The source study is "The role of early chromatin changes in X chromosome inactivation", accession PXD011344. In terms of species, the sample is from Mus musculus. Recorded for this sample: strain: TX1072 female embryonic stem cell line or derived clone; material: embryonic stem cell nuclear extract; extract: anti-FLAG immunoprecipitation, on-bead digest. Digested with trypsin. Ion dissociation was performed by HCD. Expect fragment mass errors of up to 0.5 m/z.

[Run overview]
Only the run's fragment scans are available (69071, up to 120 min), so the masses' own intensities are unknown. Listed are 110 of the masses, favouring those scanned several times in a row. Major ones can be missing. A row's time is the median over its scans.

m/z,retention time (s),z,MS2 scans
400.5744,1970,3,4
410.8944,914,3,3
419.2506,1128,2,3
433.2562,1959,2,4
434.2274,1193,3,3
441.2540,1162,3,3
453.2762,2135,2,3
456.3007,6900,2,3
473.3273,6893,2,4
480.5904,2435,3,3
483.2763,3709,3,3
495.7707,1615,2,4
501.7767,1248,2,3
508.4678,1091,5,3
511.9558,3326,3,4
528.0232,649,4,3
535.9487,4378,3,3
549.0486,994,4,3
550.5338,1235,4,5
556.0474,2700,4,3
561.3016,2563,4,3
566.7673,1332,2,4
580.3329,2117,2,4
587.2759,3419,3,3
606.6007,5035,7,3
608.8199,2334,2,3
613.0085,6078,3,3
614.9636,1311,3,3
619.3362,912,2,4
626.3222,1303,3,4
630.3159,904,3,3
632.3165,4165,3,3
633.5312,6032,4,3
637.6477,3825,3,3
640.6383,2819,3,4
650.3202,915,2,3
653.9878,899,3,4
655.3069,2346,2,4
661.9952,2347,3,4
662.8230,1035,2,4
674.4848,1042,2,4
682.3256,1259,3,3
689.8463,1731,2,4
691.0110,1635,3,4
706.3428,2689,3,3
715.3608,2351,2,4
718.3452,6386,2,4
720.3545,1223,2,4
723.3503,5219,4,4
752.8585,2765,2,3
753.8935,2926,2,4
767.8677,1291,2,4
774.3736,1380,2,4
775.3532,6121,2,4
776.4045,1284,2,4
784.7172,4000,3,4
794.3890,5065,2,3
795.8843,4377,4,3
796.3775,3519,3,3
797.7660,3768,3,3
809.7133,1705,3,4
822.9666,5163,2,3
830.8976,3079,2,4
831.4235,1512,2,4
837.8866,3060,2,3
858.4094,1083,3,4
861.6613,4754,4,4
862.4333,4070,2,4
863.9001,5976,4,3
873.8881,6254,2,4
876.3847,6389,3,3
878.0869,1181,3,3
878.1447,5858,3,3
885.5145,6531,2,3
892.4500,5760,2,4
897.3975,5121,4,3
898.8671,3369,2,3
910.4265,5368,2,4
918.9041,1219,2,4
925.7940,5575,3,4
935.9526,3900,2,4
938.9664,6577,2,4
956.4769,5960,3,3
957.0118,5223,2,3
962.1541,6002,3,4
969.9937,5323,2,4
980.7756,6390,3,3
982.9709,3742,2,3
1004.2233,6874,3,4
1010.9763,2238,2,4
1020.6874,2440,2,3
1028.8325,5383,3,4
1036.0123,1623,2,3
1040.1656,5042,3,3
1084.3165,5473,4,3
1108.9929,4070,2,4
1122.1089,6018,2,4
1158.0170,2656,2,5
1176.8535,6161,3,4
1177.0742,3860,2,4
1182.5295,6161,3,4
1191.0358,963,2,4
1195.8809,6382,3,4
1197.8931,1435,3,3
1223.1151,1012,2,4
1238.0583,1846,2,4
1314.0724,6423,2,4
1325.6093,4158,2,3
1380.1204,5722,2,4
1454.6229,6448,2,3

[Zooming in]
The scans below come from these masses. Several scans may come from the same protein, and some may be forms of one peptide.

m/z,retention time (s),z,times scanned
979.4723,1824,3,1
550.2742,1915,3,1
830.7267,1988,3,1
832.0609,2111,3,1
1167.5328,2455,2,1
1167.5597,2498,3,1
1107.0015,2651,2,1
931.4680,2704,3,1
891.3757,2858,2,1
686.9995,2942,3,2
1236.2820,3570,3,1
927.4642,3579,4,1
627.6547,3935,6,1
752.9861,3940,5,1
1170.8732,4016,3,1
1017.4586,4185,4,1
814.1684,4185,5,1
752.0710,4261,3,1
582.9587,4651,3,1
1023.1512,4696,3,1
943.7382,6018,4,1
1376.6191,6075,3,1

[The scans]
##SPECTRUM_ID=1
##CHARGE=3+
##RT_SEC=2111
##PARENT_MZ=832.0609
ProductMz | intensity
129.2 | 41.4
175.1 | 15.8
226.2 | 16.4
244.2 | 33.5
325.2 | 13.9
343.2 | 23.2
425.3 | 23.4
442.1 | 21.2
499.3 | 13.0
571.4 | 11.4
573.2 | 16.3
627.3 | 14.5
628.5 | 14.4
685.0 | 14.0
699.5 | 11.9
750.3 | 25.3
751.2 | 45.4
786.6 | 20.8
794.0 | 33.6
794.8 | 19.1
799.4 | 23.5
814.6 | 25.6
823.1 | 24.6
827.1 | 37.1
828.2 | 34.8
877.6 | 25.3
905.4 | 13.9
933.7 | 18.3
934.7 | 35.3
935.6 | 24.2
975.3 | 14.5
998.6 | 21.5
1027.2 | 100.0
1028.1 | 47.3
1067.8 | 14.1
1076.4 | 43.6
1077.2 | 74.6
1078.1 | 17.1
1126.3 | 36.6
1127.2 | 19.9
Annotation: 175.1 y1, 226.2 b2-H2O, 244.2 b2, 325.2 b3-H2O, 343.2 b3, 425.3 y3, 442.1 b4, 499.3 b5, 573.2 y9^2, 627.3 b6, 751.2 y19^3, 794.0 y20^3, 905.4 b8, 934.7 y15^2, 998.6 y16^2, 1027.2 y17^2, 1076.4 y18^2, 1126.3 y19^2
Possible sequences:
#1 DKVVGKDYLLCDYNRDGDSYR: 90%
Protein: F-actin-capping protein subunit beta (Capzb, P47757)

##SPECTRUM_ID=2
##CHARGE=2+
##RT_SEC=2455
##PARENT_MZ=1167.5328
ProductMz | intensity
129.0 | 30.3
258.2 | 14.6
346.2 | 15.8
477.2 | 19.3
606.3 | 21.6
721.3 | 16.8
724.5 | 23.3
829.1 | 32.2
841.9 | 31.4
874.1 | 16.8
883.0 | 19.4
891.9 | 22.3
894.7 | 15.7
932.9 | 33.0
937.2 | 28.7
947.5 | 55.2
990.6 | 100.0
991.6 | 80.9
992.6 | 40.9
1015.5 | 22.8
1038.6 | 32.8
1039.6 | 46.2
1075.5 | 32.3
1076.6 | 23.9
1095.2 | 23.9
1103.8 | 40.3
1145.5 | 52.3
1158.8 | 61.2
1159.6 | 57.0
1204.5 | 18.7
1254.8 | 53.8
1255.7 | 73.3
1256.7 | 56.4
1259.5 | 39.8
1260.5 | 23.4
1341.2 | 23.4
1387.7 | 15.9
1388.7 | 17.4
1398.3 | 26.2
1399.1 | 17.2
Annotation: 129.0 y1-H2O, 258.2 b3, 346.2 y3, 477.2 y4, 606.3 y5, 721.3 y6, 937.2 y15^2, 947.5 y8, 1015.5 b9, 1075.5 y9, 1076.6 y9 iso1, 1158.8 precursor-H2O^2, 1259.5 b11, 1260.5 b11 iso1, 1387.7 b12
Possible sequences:
#1 SGLGFFYKDEDKPEDEMAQK: 99%
Protein: Calmodulin-regulated spectrin-associated protein 3 (Camsap3, Q80VC9)

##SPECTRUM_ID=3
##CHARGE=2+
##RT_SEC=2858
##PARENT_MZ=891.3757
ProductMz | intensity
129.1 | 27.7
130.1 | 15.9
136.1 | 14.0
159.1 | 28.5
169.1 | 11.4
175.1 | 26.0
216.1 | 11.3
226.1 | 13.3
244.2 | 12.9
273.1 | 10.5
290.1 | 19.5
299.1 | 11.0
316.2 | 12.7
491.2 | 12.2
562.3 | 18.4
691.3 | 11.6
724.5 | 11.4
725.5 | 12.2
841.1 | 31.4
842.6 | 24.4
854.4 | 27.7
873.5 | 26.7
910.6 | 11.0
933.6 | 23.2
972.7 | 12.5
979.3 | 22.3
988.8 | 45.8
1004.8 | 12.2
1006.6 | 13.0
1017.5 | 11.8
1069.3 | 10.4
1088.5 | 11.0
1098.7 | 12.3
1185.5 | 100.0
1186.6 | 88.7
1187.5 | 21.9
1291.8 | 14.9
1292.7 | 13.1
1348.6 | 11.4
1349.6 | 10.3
Annotation: 136.1 immonium Y, 159.1 immonium W, 175.1 y1, 562.3 y4, 691.3 y5, 854.4 y6, 1017.5 y7, 1088.5 y8, 1185.5 y9, 1186.6 y9 iso1, 1348.6 y10, 1349.6 y10 iso1
Possible sequences:
#1 GSDSSYPAYYESWNR: 99%
Protein: Histone-lysine N-methyltransferase SETD1A (Setd1a, E9PYH6)

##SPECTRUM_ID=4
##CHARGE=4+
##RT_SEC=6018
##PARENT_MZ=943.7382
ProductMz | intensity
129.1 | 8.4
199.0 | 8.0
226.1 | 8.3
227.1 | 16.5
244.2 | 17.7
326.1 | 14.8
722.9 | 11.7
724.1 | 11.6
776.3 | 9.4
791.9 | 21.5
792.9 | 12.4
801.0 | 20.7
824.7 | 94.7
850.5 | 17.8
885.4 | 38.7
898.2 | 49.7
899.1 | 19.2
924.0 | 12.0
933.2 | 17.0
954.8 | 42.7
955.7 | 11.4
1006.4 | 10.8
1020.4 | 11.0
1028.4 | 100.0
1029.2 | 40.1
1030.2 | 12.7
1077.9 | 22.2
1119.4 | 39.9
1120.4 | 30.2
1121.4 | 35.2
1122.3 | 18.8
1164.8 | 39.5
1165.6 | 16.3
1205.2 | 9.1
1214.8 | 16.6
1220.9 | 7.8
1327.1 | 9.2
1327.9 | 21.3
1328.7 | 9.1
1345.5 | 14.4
Annotation: 129.1 y1-H2O, 824.7 y24^3, 1121.4 y22^2
Possible sequences:
#1 FLLDRRNSPMAQTPPCHLPNIPGVTSPGALIEDSK: 60%
Protein: Eukaryotic translation initiation factor 4E-binding protein 2 (Eif4ebp2, P70445), if the peptide is right

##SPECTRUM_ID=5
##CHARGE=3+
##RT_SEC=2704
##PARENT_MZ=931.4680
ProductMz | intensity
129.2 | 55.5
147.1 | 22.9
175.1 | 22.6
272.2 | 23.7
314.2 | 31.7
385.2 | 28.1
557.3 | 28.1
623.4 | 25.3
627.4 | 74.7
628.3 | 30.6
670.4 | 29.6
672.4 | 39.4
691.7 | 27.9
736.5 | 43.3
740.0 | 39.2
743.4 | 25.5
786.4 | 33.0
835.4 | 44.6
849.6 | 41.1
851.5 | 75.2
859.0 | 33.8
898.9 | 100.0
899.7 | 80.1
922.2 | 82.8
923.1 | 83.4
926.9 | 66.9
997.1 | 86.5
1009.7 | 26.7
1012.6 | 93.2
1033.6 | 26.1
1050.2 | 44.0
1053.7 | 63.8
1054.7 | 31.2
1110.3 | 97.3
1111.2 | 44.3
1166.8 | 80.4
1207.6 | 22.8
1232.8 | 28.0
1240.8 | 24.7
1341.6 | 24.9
Annotation: 129.2 b2 or y1-H2O, 147.1 y1, 557.3 b6-NH3, 670.4 b7-NH3, 672.4 y12^2, 786.4 y7, 997.1 y19^2, 1053.7 y20^2, 1110.3 y21^2, 1166.8 y22^2
Possible sequences:
#1 AGSNMLLIGVHGPTTPCEEVSMKHVGK: 90%
Protein: Filamin-B (Flnb, Q80X90)

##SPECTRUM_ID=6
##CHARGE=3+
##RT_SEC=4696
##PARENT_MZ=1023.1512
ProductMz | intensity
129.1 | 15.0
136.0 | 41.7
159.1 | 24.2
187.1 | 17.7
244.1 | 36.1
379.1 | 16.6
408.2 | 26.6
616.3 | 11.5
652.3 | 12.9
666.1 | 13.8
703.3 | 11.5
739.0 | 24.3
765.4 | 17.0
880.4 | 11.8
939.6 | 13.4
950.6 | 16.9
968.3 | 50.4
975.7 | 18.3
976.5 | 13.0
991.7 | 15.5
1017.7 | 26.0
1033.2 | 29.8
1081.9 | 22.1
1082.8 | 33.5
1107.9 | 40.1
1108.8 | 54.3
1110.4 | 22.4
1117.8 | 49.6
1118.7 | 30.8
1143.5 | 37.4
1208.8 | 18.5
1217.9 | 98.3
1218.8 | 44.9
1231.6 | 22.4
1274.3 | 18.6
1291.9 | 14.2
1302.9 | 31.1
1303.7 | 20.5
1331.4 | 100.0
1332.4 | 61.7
Annotation: 129.1 y1-H2O, 136.0 immonium Y, 159.1 a2, 187.1 b2, 244.1 b3, 379.1 a4, 408.2 y4, 616.3 b7-H2O, 652.3 y6, 703.3 b8-H2O, 765.4 y7, 880.4 y8, 939.6 y17^2, 968.3 y18^2, 1081.9 y20^2, 1110.4 y10, 1117.8 y21^2, 1208.8 b24^2 or y23-H2O^2, 1217.9 y23^2, 1274.3 y24^2, 1302.9 y25^2, 1331.4 y26^2
Possible sequences:
#1 DAGYGGISLAVEGPSKVDIQTEDLEDGTCK: 99%
Protein: Filamin-B (Flnb, Q80X90)

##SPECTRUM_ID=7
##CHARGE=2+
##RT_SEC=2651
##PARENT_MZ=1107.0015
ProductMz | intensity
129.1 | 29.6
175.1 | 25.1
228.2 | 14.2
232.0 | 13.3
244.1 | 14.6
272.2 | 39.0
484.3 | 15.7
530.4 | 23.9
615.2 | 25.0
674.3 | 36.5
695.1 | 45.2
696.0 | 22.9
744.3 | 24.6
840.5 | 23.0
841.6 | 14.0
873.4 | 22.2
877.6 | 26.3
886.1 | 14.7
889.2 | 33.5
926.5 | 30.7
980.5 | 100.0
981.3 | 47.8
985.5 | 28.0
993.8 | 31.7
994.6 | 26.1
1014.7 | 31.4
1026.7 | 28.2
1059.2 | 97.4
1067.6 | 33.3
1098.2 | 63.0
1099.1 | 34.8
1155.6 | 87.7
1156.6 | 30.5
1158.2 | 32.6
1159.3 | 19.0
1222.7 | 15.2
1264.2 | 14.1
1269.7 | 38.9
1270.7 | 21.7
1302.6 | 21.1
Annotation: 175.1 y1, 232.0 y2, 530.4 y5, 615.2 b5, 744.3 b6, 877.6 y8, 1067.6 y10, 1098.2 precursor-H2O^2, 1269.7 y12, 1270.7 y12 iso1
Possible sequences:
#1 (pyro)-QMEKDETVSDCSPHIANIGR: 90%
Protein: F-actin-capping protein subunit beta (Capzb, P47757)

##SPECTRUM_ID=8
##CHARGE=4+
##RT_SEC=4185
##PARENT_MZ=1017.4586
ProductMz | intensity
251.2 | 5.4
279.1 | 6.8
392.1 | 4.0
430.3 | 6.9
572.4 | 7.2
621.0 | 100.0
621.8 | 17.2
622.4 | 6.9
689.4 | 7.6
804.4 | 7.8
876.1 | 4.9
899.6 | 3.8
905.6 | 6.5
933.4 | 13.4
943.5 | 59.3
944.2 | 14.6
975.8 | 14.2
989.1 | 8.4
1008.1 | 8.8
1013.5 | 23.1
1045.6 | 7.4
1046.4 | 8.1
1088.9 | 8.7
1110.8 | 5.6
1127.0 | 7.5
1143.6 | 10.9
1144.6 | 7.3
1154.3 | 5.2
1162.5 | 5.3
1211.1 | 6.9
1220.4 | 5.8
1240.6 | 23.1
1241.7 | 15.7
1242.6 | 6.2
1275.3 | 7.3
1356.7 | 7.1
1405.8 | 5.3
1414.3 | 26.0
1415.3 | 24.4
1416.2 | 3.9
Annotation: 251.2 a2, 279.1 b2, 392.1 b3, 430.3 y4, 572.4 y11^2, 621.0 y12^2, 689.4 y7, 804.4 y8, 933.4 y9, 943.5 b23^3, 975.8 b24^3, 1046.4 y10, 1088.9 b27^3, 1143.6 y11, 1144.6 y11 iso1, 1211.1 b20^2, 1240.6 y12, 1241.7 y12 iso1, 1275.3 b21^2, 1356.7 b22^2, 1414.3 b23^2
Possible sequences:
#1 DYLLCDYNRDGDSYRSPWSNKYDPPLEDGAMPSAR: 90%
Protein: F-actin-capping protein subunit beta (Capzb, P47757)

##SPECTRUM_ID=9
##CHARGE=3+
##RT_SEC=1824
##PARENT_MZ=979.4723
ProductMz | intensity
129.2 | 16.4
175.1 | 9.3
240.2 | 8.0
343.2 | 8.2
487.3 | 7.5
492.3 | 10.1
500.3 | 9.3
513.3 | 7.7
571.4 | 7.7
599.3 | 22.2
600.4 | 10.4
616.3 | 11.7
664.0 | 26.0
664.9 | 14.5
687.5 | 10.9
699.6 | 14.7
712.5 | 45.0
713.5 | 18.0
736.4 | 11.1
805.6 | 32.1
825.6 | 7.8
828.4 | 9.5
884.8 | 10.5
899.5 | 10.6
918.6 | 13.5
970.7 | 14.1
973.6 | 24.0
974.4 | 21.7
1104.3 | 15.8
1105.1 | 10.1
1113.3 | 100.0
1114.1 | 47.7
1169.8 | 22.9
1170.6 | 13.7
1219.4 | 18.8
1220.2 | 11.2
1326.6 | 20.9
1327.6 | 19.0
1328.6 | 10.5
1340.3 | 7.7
Annotation: 175.1 y1, 240.2 b2-H2O, 500.3 b4, 513.3 y5, 571.4 a5, 599.3 b5, 600.4 b5 iso1, 664.0 y12^2, 699.6 y13^2, 712.5 b6, 713.5 b6 iso1, 805.6 y15^2, 973.6 precursor-H2O^3, 1113.3 y20^2, 1169.8 y21^2, 1219.4 y22^2, 1326.6 y12, 1340.3 y24^2
Possible sequences:
#1 KEEIVIPFNKEPDAPENTENEGSGHR: 90%
Protein: Uncharacterized protein C9orf85 homolog (Q9CQ90)

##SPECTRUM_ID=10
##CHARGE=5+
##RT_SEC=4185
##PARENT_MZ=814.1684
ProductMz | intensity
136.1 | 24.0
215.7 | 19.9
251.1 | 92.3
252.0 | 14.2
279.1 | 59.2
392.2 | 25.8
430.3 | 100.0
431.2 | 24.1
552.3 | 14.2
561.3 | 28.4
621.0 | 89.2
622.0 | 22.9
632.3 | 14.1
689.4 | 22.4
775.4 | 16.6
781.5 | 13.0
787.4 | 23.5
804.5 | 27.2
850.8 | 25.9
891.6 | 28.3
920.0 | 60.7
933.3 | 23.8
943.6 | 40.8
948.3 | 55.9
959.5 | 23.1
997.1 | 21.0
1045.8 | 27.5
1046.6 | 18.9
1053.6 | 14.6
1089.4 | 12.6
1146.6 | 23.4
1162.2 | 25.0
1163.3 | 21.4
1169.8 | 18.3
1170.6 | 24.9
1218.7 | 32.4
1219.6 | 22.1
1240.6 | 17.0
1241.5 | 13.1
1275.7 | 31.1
The same neutral mass as scan 8, in a different charge state and at about the same time. Recurring here: that scan's b2, b3, y4, y7, y8, y9, y12 and y12^2.
Annotation: 136.1 immonium Y, 215.7 y4^2, 251.1 a2, 279.1 b2, 392.2 b3, 430.3 y4, 431.2 y4 iso1, 561.3 y5, 621.0 y12^2, 632.3 y6, 689.4 y7, 787.4 y8-NH3, 804.5 y8, 850.8 b21^3, 933.3 y9, 1045.8 b26^3, 1169.8 b30^3, 1240.6 y12, 1241.5 y12 iso1
Possible sequences:
#1 DYLLCDYNRDGDSYRSPWSNKYDPPLEDGAMPSAR: 90%
Protein: F-actin-capping protein subunit beta (Capzb, P47757)

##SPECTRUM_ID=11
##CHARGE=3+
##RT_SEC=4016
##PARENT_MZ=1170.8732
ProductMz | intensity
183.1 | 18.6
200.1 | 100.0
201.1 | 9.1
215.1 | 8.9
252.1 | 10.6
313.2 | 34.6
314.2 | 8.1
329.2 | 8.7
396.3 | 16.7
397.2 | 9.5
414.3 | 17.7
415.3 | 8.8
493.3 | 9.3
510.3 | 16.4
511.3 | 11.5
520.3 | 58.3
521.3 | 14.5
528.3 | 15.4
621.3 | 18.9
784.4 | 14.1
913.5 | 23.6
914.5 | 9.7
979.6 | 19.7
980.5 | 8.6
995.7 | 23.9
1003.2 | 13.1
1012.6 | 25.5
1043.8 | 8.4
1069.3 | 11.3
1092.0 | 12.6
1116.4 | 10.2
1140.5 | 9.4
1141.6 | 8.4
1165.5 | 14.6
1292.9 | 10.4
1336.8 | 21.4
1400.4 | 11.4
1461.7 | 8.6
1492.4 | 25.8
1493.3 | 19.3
Annotation: 183.1 b2-NH3, 200.1 b2, 313.2 b3, 396.3 b4-H2O, 414.3 b4, 510.3 b5-H2O, 520.3 y4, 521.3 y4 iso1, 528.3 b5, 621.3 y5, 784.4 y6, 913.5 y7, 914.5 y7 iso1, 1003.2 y17^2, 1012.6 y8, 1140.5 y9, 1141.6 y9 iso1, 1292.9 y22^2, 1400.4 y25^2, 1461.7 y12, 1492.4 y27^2
Possible sequences:
#1 AQITNPSGASTECFVKDNADGTYQVEYTPFEK: 90%
Protein: Filamin-B (Flnb, Q80X90)

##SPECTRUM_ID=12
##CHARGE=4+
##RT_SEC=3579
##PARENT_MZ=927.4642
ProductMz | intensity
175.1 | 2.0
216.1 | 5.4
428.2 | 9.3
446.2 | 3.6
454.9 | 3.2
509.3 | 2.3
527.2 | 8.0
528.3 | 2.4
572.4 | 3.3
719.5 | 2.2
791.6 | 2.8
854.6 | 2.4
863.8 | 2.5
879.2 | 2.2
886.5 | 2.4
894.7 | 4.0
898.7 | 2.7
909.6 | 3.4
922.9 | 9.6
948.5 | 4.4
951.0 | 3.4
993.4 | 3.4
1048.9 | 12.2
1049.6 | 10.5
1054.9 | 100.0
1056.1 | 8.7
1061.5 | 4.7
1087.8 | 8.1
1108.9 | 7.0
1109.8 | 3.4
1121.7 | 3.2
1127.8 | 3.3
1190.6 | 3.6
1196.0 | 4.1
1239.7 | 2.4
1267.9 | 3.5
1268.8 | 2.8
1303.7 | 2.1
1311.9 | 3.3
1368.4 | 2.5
Annotation: 175.1 y1, 216.1 b2, 428.2 b4-H2O, 446.2 b4, 527.2 b5-H2O, 909.6 y9, 922.9 precursor-H2O^4, 951.0 y27^3, 1048.9 y30-H2O^3, 1054.9 y30^3, 1239.7 y23^2, 1311.9 y25^2
Possible sequences:
#1 NTETVPSQNNSGSSSPVFNFRHPLLSPGGPQ(deam)SPLR: 60%
#2 NTETVPSQNNSGSSSPVFNFRHPLLSPGGPQSPLR selected as M+1: 10%
Protein: Calmodulin-regulated spectrin-associated protein 3 (Camsap3, Q80VC9), if the peptide is right

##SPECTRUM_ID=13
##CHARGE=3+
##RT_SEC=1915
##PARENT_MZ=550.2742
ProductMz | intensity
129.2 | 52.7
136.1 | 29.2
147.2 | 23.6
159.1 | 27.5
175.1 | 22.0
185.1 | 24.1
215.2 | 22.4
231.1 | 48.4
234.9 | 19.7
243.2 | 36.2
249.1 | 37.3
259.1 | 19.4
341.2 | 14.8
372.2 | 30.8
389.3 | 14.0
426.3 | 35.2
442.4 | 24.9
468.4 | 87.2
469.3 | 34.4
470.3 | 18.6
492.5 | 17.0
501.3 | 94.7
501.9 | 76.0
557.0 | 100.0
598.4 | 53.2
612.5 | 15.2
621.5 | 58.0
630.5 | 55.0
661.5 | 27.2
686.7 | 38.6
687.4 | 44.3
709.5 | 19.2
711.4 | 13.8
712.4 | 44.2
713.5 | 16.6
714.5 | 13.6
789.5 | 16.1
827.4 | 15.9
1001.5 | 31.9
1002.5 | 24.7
Annotation: 129.2 y1-H2O, 147.2 y1, 249.1 a2, 259.1 b2-H2O, 492.5 y9-H2O^2, 501.3 y9^2, 630.5 y11^2, 661.5 y6, 686.7 y12^2, 789.5 y7, 1001.5 y9, 1002.5 y9 iso1
Possible sequences:
#1 EFLEEPDKLQEGSK: 90%
Protein: ORC ubiquitin ligase 1 (Obi1, Q8K2Y0)

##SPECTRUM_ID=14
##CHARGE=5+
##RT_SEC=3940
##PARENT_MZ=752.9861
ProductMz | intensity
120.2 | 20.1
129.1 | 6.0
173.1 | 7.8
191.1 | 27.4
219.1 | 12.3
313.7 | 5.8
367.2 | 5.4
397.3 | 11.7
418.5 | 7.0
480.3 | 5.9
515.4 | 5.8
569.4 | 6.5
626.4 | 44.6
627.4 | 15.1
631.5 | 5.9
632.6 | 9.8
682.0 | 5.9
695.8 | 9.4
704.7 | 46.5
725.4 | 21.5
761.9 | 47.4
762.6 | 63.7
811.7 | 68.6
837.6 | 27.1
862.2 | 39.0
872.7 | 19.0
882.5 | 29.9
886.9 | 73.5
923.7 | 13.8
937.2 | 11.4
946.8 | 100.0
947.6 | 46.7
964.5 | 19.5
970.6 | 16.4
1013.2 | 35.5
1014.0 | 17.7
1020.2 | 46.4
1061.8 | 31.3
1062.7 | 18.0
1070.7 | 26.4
Annotation: 120.2 immonium F, 129.1 y1-H2O, 191.1 a2, 219.1 b2, 313.7 y6^2, 397.3 y3, 515.4 a6, 569.4 y5, 626.4 y6, 627.4 y6 iso1, 631.5 b18^3, 704.7 y13^2, 725.4 y7, 761.9 y14^2, 811.7 y15^2, 862.2 y16^2, 946.8 b18^2, 1013.2 b28^3, 1020.2 b19^2, 1061.8 b20-H2O^2, 1070.7 b20^2
Possible sequences:
#1 AFGPGIEGKDVFREATTDFTVDSRPLTQVGGDHIK: 90%
Protein: Filamin-B (Flnb, Q80X90)

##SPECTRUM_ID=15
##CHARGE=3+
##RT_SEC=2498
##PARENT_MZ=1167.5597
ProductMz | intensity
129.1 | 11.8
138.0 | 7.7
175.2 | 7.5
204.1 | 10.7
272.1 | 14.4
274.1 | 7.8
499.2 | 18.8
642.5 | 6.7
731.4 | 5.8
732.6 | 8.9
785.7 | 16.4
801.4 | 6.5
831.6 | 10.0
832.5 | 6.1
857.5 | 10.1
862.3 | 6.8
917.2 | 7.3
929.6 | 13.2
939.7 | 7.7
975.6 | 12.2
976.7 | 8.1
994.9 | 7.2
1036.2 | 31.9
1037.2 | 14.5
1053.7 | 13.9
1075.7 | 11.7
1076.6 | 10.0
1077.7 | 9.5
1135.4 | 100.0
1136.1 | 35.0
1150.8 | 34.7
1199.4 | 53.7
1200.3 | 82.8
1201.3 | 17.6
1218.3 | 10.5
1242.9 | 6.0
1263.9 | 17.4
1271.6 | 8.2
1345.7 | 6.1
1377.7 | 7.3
Annotation: 129.1 y1-H2O, 175.2 b2, 272.1 b3, 731.4 b8-H2O, 862.3 b9, 929.6 y9, 975.6 b10, 976.7 b10 iso1, 1075.7 a11, 1199.4 y24^2, 1263.9 y25^2, 1271.6 y26-H3PO4^2, 1377.7 b14-NH3
Possible sequences:
#1 SSPCSTGEILKPPPPSEGSPKAVASS(ph)PAANNSEVK: 40%
#2 SSPCSTGEILKPPPPSEGS(ph)PKAVASSPAANNSEVK: 25%
#3 SSPCSTGEILKPPPPS(ph)EGSPKAVASSPAANNSEVK: 15%
#4 SSPCSTGEILKPPPPSEGSPKAVAS(ph)SPAANNSEVK: 10%
Protein: Calmodulin-regulated spectrin-associated protein 3 (Camsap3, Q80VC9)

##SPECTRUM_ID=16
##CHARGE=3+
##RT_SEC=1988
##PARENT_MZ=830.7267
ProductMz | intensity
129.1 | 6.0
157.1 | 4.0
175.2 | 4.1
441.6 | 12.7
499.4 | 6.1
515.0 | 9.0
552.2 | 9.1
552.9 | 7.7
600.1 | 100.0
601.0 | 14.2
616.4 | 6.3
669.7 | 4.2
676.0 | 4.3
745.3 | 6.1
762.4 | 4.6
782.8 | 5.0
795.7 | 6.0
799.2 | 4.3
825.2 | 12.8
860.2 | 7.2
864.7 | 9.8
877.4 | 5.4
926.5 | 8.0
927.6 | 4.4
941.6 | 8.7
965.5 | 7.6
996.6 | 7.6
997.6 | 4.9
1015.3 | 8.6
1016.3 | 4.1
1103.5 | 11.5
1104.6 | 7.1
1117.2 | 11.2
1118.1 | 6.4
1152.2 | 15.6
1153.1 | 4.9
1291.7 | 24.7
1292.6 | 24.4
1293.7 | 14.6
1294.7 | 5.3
Against scan 2, this peptide measures about 156.11 Da heavier. Shifted by that mass, divided by the ion's charge: scan 2's y5 to 762.4 (y6 here), y6 to 877.4 (y7 here), y8 to 1103.5 (y9 here), y15^2 to 1015.3 (y16^2 here).
Annotation: 157.1 y1-H2O, 175.2 y1, 552.2 y9^2, 762.4 y6, 782.8 y19^3, 864.7 b15^2, 877.4 y7, 941.6 y15^2, 1015.3 y16^2, 1103.5 y9, 1104.6 y9 iso1, 1117.2 y18^2
Possible sequences:
#1 SGLGFFYKDEDKPEDEMAQKR: 99%
Protein: Calmodulin-regulated spectrin-associated protein 3 (Camsap3, Q80VC9)

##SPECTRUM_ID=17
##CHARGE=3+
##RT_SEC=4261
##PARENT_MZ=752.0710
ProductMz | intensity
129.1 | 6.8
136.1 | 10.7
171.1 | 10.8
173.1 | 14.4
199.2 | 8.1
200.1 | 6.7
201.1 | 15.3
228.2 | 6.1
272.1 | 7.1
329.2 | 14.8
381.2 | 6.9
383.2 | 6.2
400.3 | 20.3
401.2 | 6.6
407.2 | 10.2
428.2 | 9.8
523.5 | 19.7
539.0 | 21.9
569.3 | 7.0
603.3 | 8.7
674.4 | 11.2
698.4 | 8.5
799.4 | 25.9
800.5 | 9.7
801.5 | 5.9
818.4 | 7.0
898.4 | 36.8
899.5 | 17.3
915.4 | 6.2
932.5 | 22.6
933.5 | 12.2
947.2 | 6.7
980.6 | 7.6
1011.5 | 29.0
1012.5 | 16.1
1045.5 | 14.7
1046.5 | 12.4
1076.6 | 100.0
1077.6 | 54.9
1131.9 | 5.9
Annotation: 129.1 y1-H2O, 136.1 immonium Y, 171.1 a2, 199.2 b2, 201.1 y2-NH3, 381.2 y3, 400.3 y7^2, 569.3 y5, 674.4 a7, 698.4 y6, 799.4 y7, 800.5 y7 iso1, 898.4 y8, 899.5 y8 iso1, 1011.5 y9, 1012.5 y9 iso1, 1045.5 b21-H2O^2
Possible sequences:
#1 VVPPPDPVASGNIIVTETSYAK: 90%
Protein: Desmoglein-2 (Dsg2, O55111)

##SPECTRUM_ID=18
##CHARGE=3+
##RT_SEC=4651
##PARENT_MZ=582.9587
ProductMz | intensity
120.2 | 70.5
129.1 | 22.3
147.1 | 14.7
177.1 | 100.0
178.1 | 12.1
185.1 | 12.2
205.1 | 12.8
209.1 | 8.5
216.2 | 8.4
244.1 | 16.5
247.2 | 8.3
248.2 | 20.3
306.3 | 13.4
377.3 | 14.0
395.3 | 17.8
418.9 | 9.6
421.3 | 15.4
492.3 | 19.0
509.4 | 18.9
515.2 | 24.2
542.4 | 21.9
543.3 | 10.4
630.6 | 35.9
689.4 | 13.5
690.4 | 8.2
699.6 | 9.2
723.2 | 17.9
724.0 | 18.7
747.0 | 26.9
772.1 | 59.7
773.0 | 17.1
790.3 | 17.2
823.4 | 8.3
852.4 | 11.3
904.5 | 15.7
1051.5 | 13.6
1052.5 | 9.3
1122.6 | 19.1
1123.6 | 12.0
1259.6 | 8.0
Annotation: 120.2 immonium F, 129.1 y1-H2O, 147.1 y1, 177.1 a2, 205.1 b2, 248.2 y2, 377.3 y3-H2O, 395.3 y3, 515.2 y13^3, 542.4 y4, 543.3 y4 iso1, 630.6 y10^2, 689.4 y5, 723.2 y12^2, 772.1 y13^2, 790.3 y6, 904.5 y7, 1051.5 y8, 1052.5 y8 iso1, 1122.6 y9, 1123.6 y9 iso1, 1259.6 y10
Possible sequences:
#1 GFPSVHAFNTFFFTK: 99%
Protein: Sentrin-specific protease 1 (Senp1, P59110)

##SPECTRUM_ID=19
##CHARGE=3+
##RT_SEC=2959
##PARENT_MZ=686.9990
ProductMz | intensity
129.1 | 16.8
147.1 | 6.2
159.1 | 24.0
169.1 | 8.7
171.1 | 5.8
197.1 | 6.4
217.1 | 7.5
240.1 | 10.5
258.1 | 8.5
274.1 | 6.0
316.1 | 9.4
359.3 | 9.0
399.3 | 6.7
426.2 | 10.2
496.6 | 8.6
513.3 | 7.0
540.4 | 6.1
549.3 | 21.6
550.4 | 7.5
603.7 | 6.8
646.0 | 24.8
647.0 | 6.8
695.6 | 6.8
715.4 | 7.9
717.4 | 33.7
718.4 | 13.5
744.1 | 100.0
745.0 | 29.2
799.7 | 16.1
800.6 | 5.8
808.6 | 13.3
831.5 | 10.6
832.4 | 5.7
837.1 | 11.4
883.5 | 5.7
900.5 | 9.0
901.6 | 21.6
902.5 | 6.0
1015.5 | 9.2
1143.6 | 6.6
Annotation: 129.1 y1-H2O, 147.1 y1, 240.1 b2-H2O, 258.1 b2, 274.1 y4^2, 359.3 b3, 715.4 y13^2, 901.6 y17^2
Possible sequences:
#1 QETGITEGQGPVGEEEEK(me)K: 70%
Protein: Density-regulated protein (Denr, Q9CQJ6), if the peptide is right

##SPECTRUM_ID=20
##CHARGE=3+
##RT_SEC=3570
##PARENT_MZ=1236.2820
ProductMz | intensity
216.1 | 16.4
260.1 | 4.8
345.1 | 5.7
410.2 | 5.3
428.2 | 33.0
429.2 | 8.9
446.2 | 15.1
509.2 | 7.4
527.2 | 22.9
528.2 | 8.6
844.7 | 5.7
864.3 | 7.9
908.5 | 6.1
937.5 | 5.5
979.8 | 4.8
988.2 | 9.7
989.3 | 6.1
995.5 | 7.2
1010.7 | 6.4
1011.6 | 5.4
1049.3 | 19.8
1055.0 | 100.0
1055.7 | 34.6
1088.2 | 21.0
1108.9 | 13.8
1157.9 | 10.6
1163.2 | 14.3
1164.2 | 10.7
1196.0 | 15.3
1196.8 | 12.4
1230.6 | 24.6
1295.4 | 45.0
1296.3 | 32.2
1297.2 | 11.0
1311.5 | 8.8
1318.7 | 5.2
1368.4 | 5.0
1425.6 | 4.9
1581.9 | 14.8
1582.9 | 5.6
Annotation: 216.1 b2, 345.1 b3, 428.2 b4-H2O, 429.2 b4-H2O iso1, 446.2 b4, 527.2 b5-H2O, 528.2 b5-H2O iso1, 908.5 y9, 937.5 y17^2, 995.5 y10, 1055.0 y30^3, 1088.2 y31^3, 1196.0 y22^2, 1311.5 y25^2, 1318.7 y13, 1425.6 y27^2, 1581.9 y30^2
Possible sequences:
#1 NTETVPSQNNSGSSSPVFN(deam)FRHPLLSPGGPQSPLR: 15%
#2 NTETVPSQ(deam)NNSGSSSPVFNFRHPLLSPGGPQSPLR: 10%
#3 NTETVPSQN(deam)NSGSSSPVFNFRHPLLSPGGPQSPLR: 5%
#4 NTETVPSQNN(deam)SGSSSPVFNFRHPLLSPGGPQSPLR: 5%
Protein: Calmodulin-regulated spectrin-associated protein 3 (Camsap3, Q80VC9), if the peptide is right

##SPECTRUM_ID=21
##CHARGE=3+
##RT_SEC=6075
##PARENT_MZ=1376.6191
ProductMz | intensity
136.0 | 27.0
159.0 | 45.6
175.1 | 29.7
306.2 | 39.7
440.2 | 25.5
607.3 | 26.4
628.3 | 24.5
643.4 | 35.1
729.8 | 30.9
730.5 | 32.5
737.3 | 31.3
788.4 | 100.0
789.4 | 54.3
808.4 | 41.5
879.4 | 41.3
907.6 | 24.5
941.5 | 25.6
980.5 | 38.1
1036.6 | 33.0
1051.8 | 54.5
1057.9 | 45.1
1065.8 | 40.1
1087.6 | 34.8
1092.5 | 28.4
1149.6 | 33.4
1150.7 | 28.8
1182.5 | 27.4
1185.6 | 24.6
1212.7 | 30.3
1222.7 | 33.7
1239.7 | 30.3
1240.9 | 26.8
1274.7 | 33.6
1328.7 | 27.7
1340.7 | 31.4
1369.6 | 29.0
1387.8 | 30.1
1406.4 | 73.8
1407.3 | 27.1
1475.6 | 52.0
Annotation: 136.0 immonium Y, 306.2 b3, 607.3 b5, 788.4 y7, 789.4 y7 iso1, 907.6 y18^2, 1087.6 y10, 1092.5 y22-H2O^2, 1239.7 y24^2, 1387.8 y13
Possible sequences:
#1 TGFWDCCSTSYAQSLEFDGSEGNAIANSVGEIPSKLSEK: 90%
Protein: ORC ubiquitin ligase 1 (Obi1, Q8K2Y0)

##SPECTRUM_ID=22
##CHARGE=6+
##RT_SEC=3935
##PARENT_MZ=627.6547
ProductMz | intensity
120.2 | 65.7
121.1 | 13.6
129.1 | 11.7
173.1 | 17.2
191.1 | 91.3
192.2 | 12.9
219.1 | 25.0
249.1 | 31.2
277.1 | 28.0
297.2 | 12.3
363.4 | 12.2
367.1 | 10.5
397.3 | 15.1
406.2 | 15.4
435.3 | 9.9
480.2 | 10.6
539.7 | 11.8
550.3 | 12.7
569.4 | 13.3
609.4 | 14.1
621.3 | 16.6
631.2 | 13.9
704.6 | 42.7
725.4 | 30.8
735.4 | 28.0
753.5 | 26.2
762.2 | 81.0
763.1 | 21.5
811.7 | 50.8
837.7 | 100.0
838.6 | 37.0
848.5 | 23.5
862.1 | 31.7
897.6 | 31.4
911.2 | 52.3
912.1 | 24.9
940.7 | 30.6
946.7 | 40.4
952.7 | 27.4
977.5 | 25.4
The same neutral mass as scan 14, in a different charge state and at about the same time. Shared peaks include scan 14's b18^2, y3, y5, y7, y13^2, y14^2, y15^2 and y16^2.
Annotation: 120.2 immonium F, 129.1 y1-H2O, 191.1 a2, 219.1 b2, 363.4 y7^2, 397.3 y3, 569.4 y5, 704.6 y13^2, 725.4 y7, 762.2 y14^2, 811.7 y15^2, 848.5 y23^3, 862.1 y16^2, 897.6 y24^3, 946.7 b18^2
Possible sequences:
#1 AFGPGIEGKDVFREATTDFTVDSRPLTQVGGDHIK: 90%
Protein: Filamin-B (Flnb, Q80X90)

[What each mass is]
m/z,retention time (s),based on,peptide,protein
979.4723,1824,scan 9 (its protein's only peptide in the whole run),KEEIVIPFNKEPDAPENTENEGSGHR,Uncharacterized protein C9orf85 homolog (Q9CQ90) (rests on one peptide)
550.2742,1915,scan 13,EFLEEPDKLQEGSK,Obi1
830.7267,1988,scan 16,SGLGFFYKDEDKPEDEMAQKR,Camsap3
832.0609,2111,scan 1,DKVVGKDYLLCDYNRDGDSYR,Capzb
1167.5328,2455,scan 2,SGLGFFYKDEDKPEDEMAQK,Camsap3
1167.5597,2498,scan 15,SSPCSTGEILKPPPPSEGSPKAVASS(ph)PAANNSEVK (site uncertain),Camsap3
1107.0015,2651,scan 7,(pyro)-QMEKDETVSDCSPHIANIGR,Capzb
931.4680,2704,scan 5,AGSNMLLIGVHGPTTPCEEVSMKHVGK,Flnb
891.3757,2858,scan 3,GSDSSYPAYYESWNR,Setd1a
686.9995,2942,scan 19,QETGITEGQGPVGEEEEK(me)K (uncertain),"Denr, if the peptide is right"
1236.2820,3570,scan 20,NTETVPSQNNSGSSSPVFN(deam)FRHPLLSPGGPQSPLR (only a guess),"Camsap3, if the peptide is right"
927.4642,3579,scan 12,NTETVPSQNNSGSSSPVFNFRHPLLSPGGPQ(deam)SPLR (uncertain),"Camsap3, if the peptide is right"
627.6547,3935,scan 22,AFGPGIEGKDVFREATTDFTVDSRPLTQVGGDHIK,Flnb
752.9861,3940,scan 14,AFGPGIEGKDVFREATTDFTVDSRPLTQVGGDHIK,Flnb
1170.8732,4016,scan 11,AQITNPSGASTECFVKDNADGTYQVEYTPFEK,Flnb
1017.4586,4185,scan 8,DYLLCDYNRDGDSYRSPWSNKYDPPLEDGAMPSAR,Capzb
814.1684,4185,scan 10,DYLLCDYNRDGDSYRSPWSNKYDPPLEDGAMPSAR,Capzb
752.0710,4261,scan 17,VVPPPDPVASGNIIVTETSYAK,Dsg2
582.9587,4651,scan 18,GFPSVHAFNTFFFTK,Senp1
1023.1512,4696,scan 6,DAGYGGISLAVEGPSKVDIQTEDLEDGTCK,Flnb
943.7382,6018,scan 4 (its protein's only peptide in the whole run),FLLDRRNSPMAQTPPCHLPNIPGVTSPGALIEDSK (uncertain),"Eif4ebp2, if the peptide is right (rests on one peptide)"
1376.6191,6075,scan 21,TGFWDCCSTSYAQSLEFDGSEGNAIANSVGEIPSKLSEK,Obi1

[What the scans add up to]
- Scans 1, 7, 8 and 10: 3 peptides of F-actin-capping protein subunit beta (Capzb, P47757). These scans cover residues 52-92 and 196-215 of its 277 residues.
- Scans 2, 15 and 16: 3 peptides of Calmodulin-regulated spectrin-associated protein 3 (Camsap3, Q80VC9). These scans cover residues 530-564 and 881-901 of its 1252 residues. Scans 12 and 20 may belong here too.
- Scans 5, 6, 11, 14 and 22: 4 peptides of Filamin-B (Flnb, Q80X90). These scans cover residues 1233-1299, 2029-2058 and 2540-2566 of its 2602 residues.
- Scans 13 and 21: 2 peptides of ORC ubiquitin ligase 1 (Obi1, Q8K2Y0). These scans cover residues 460-498 and 571-584 of its 722 residues.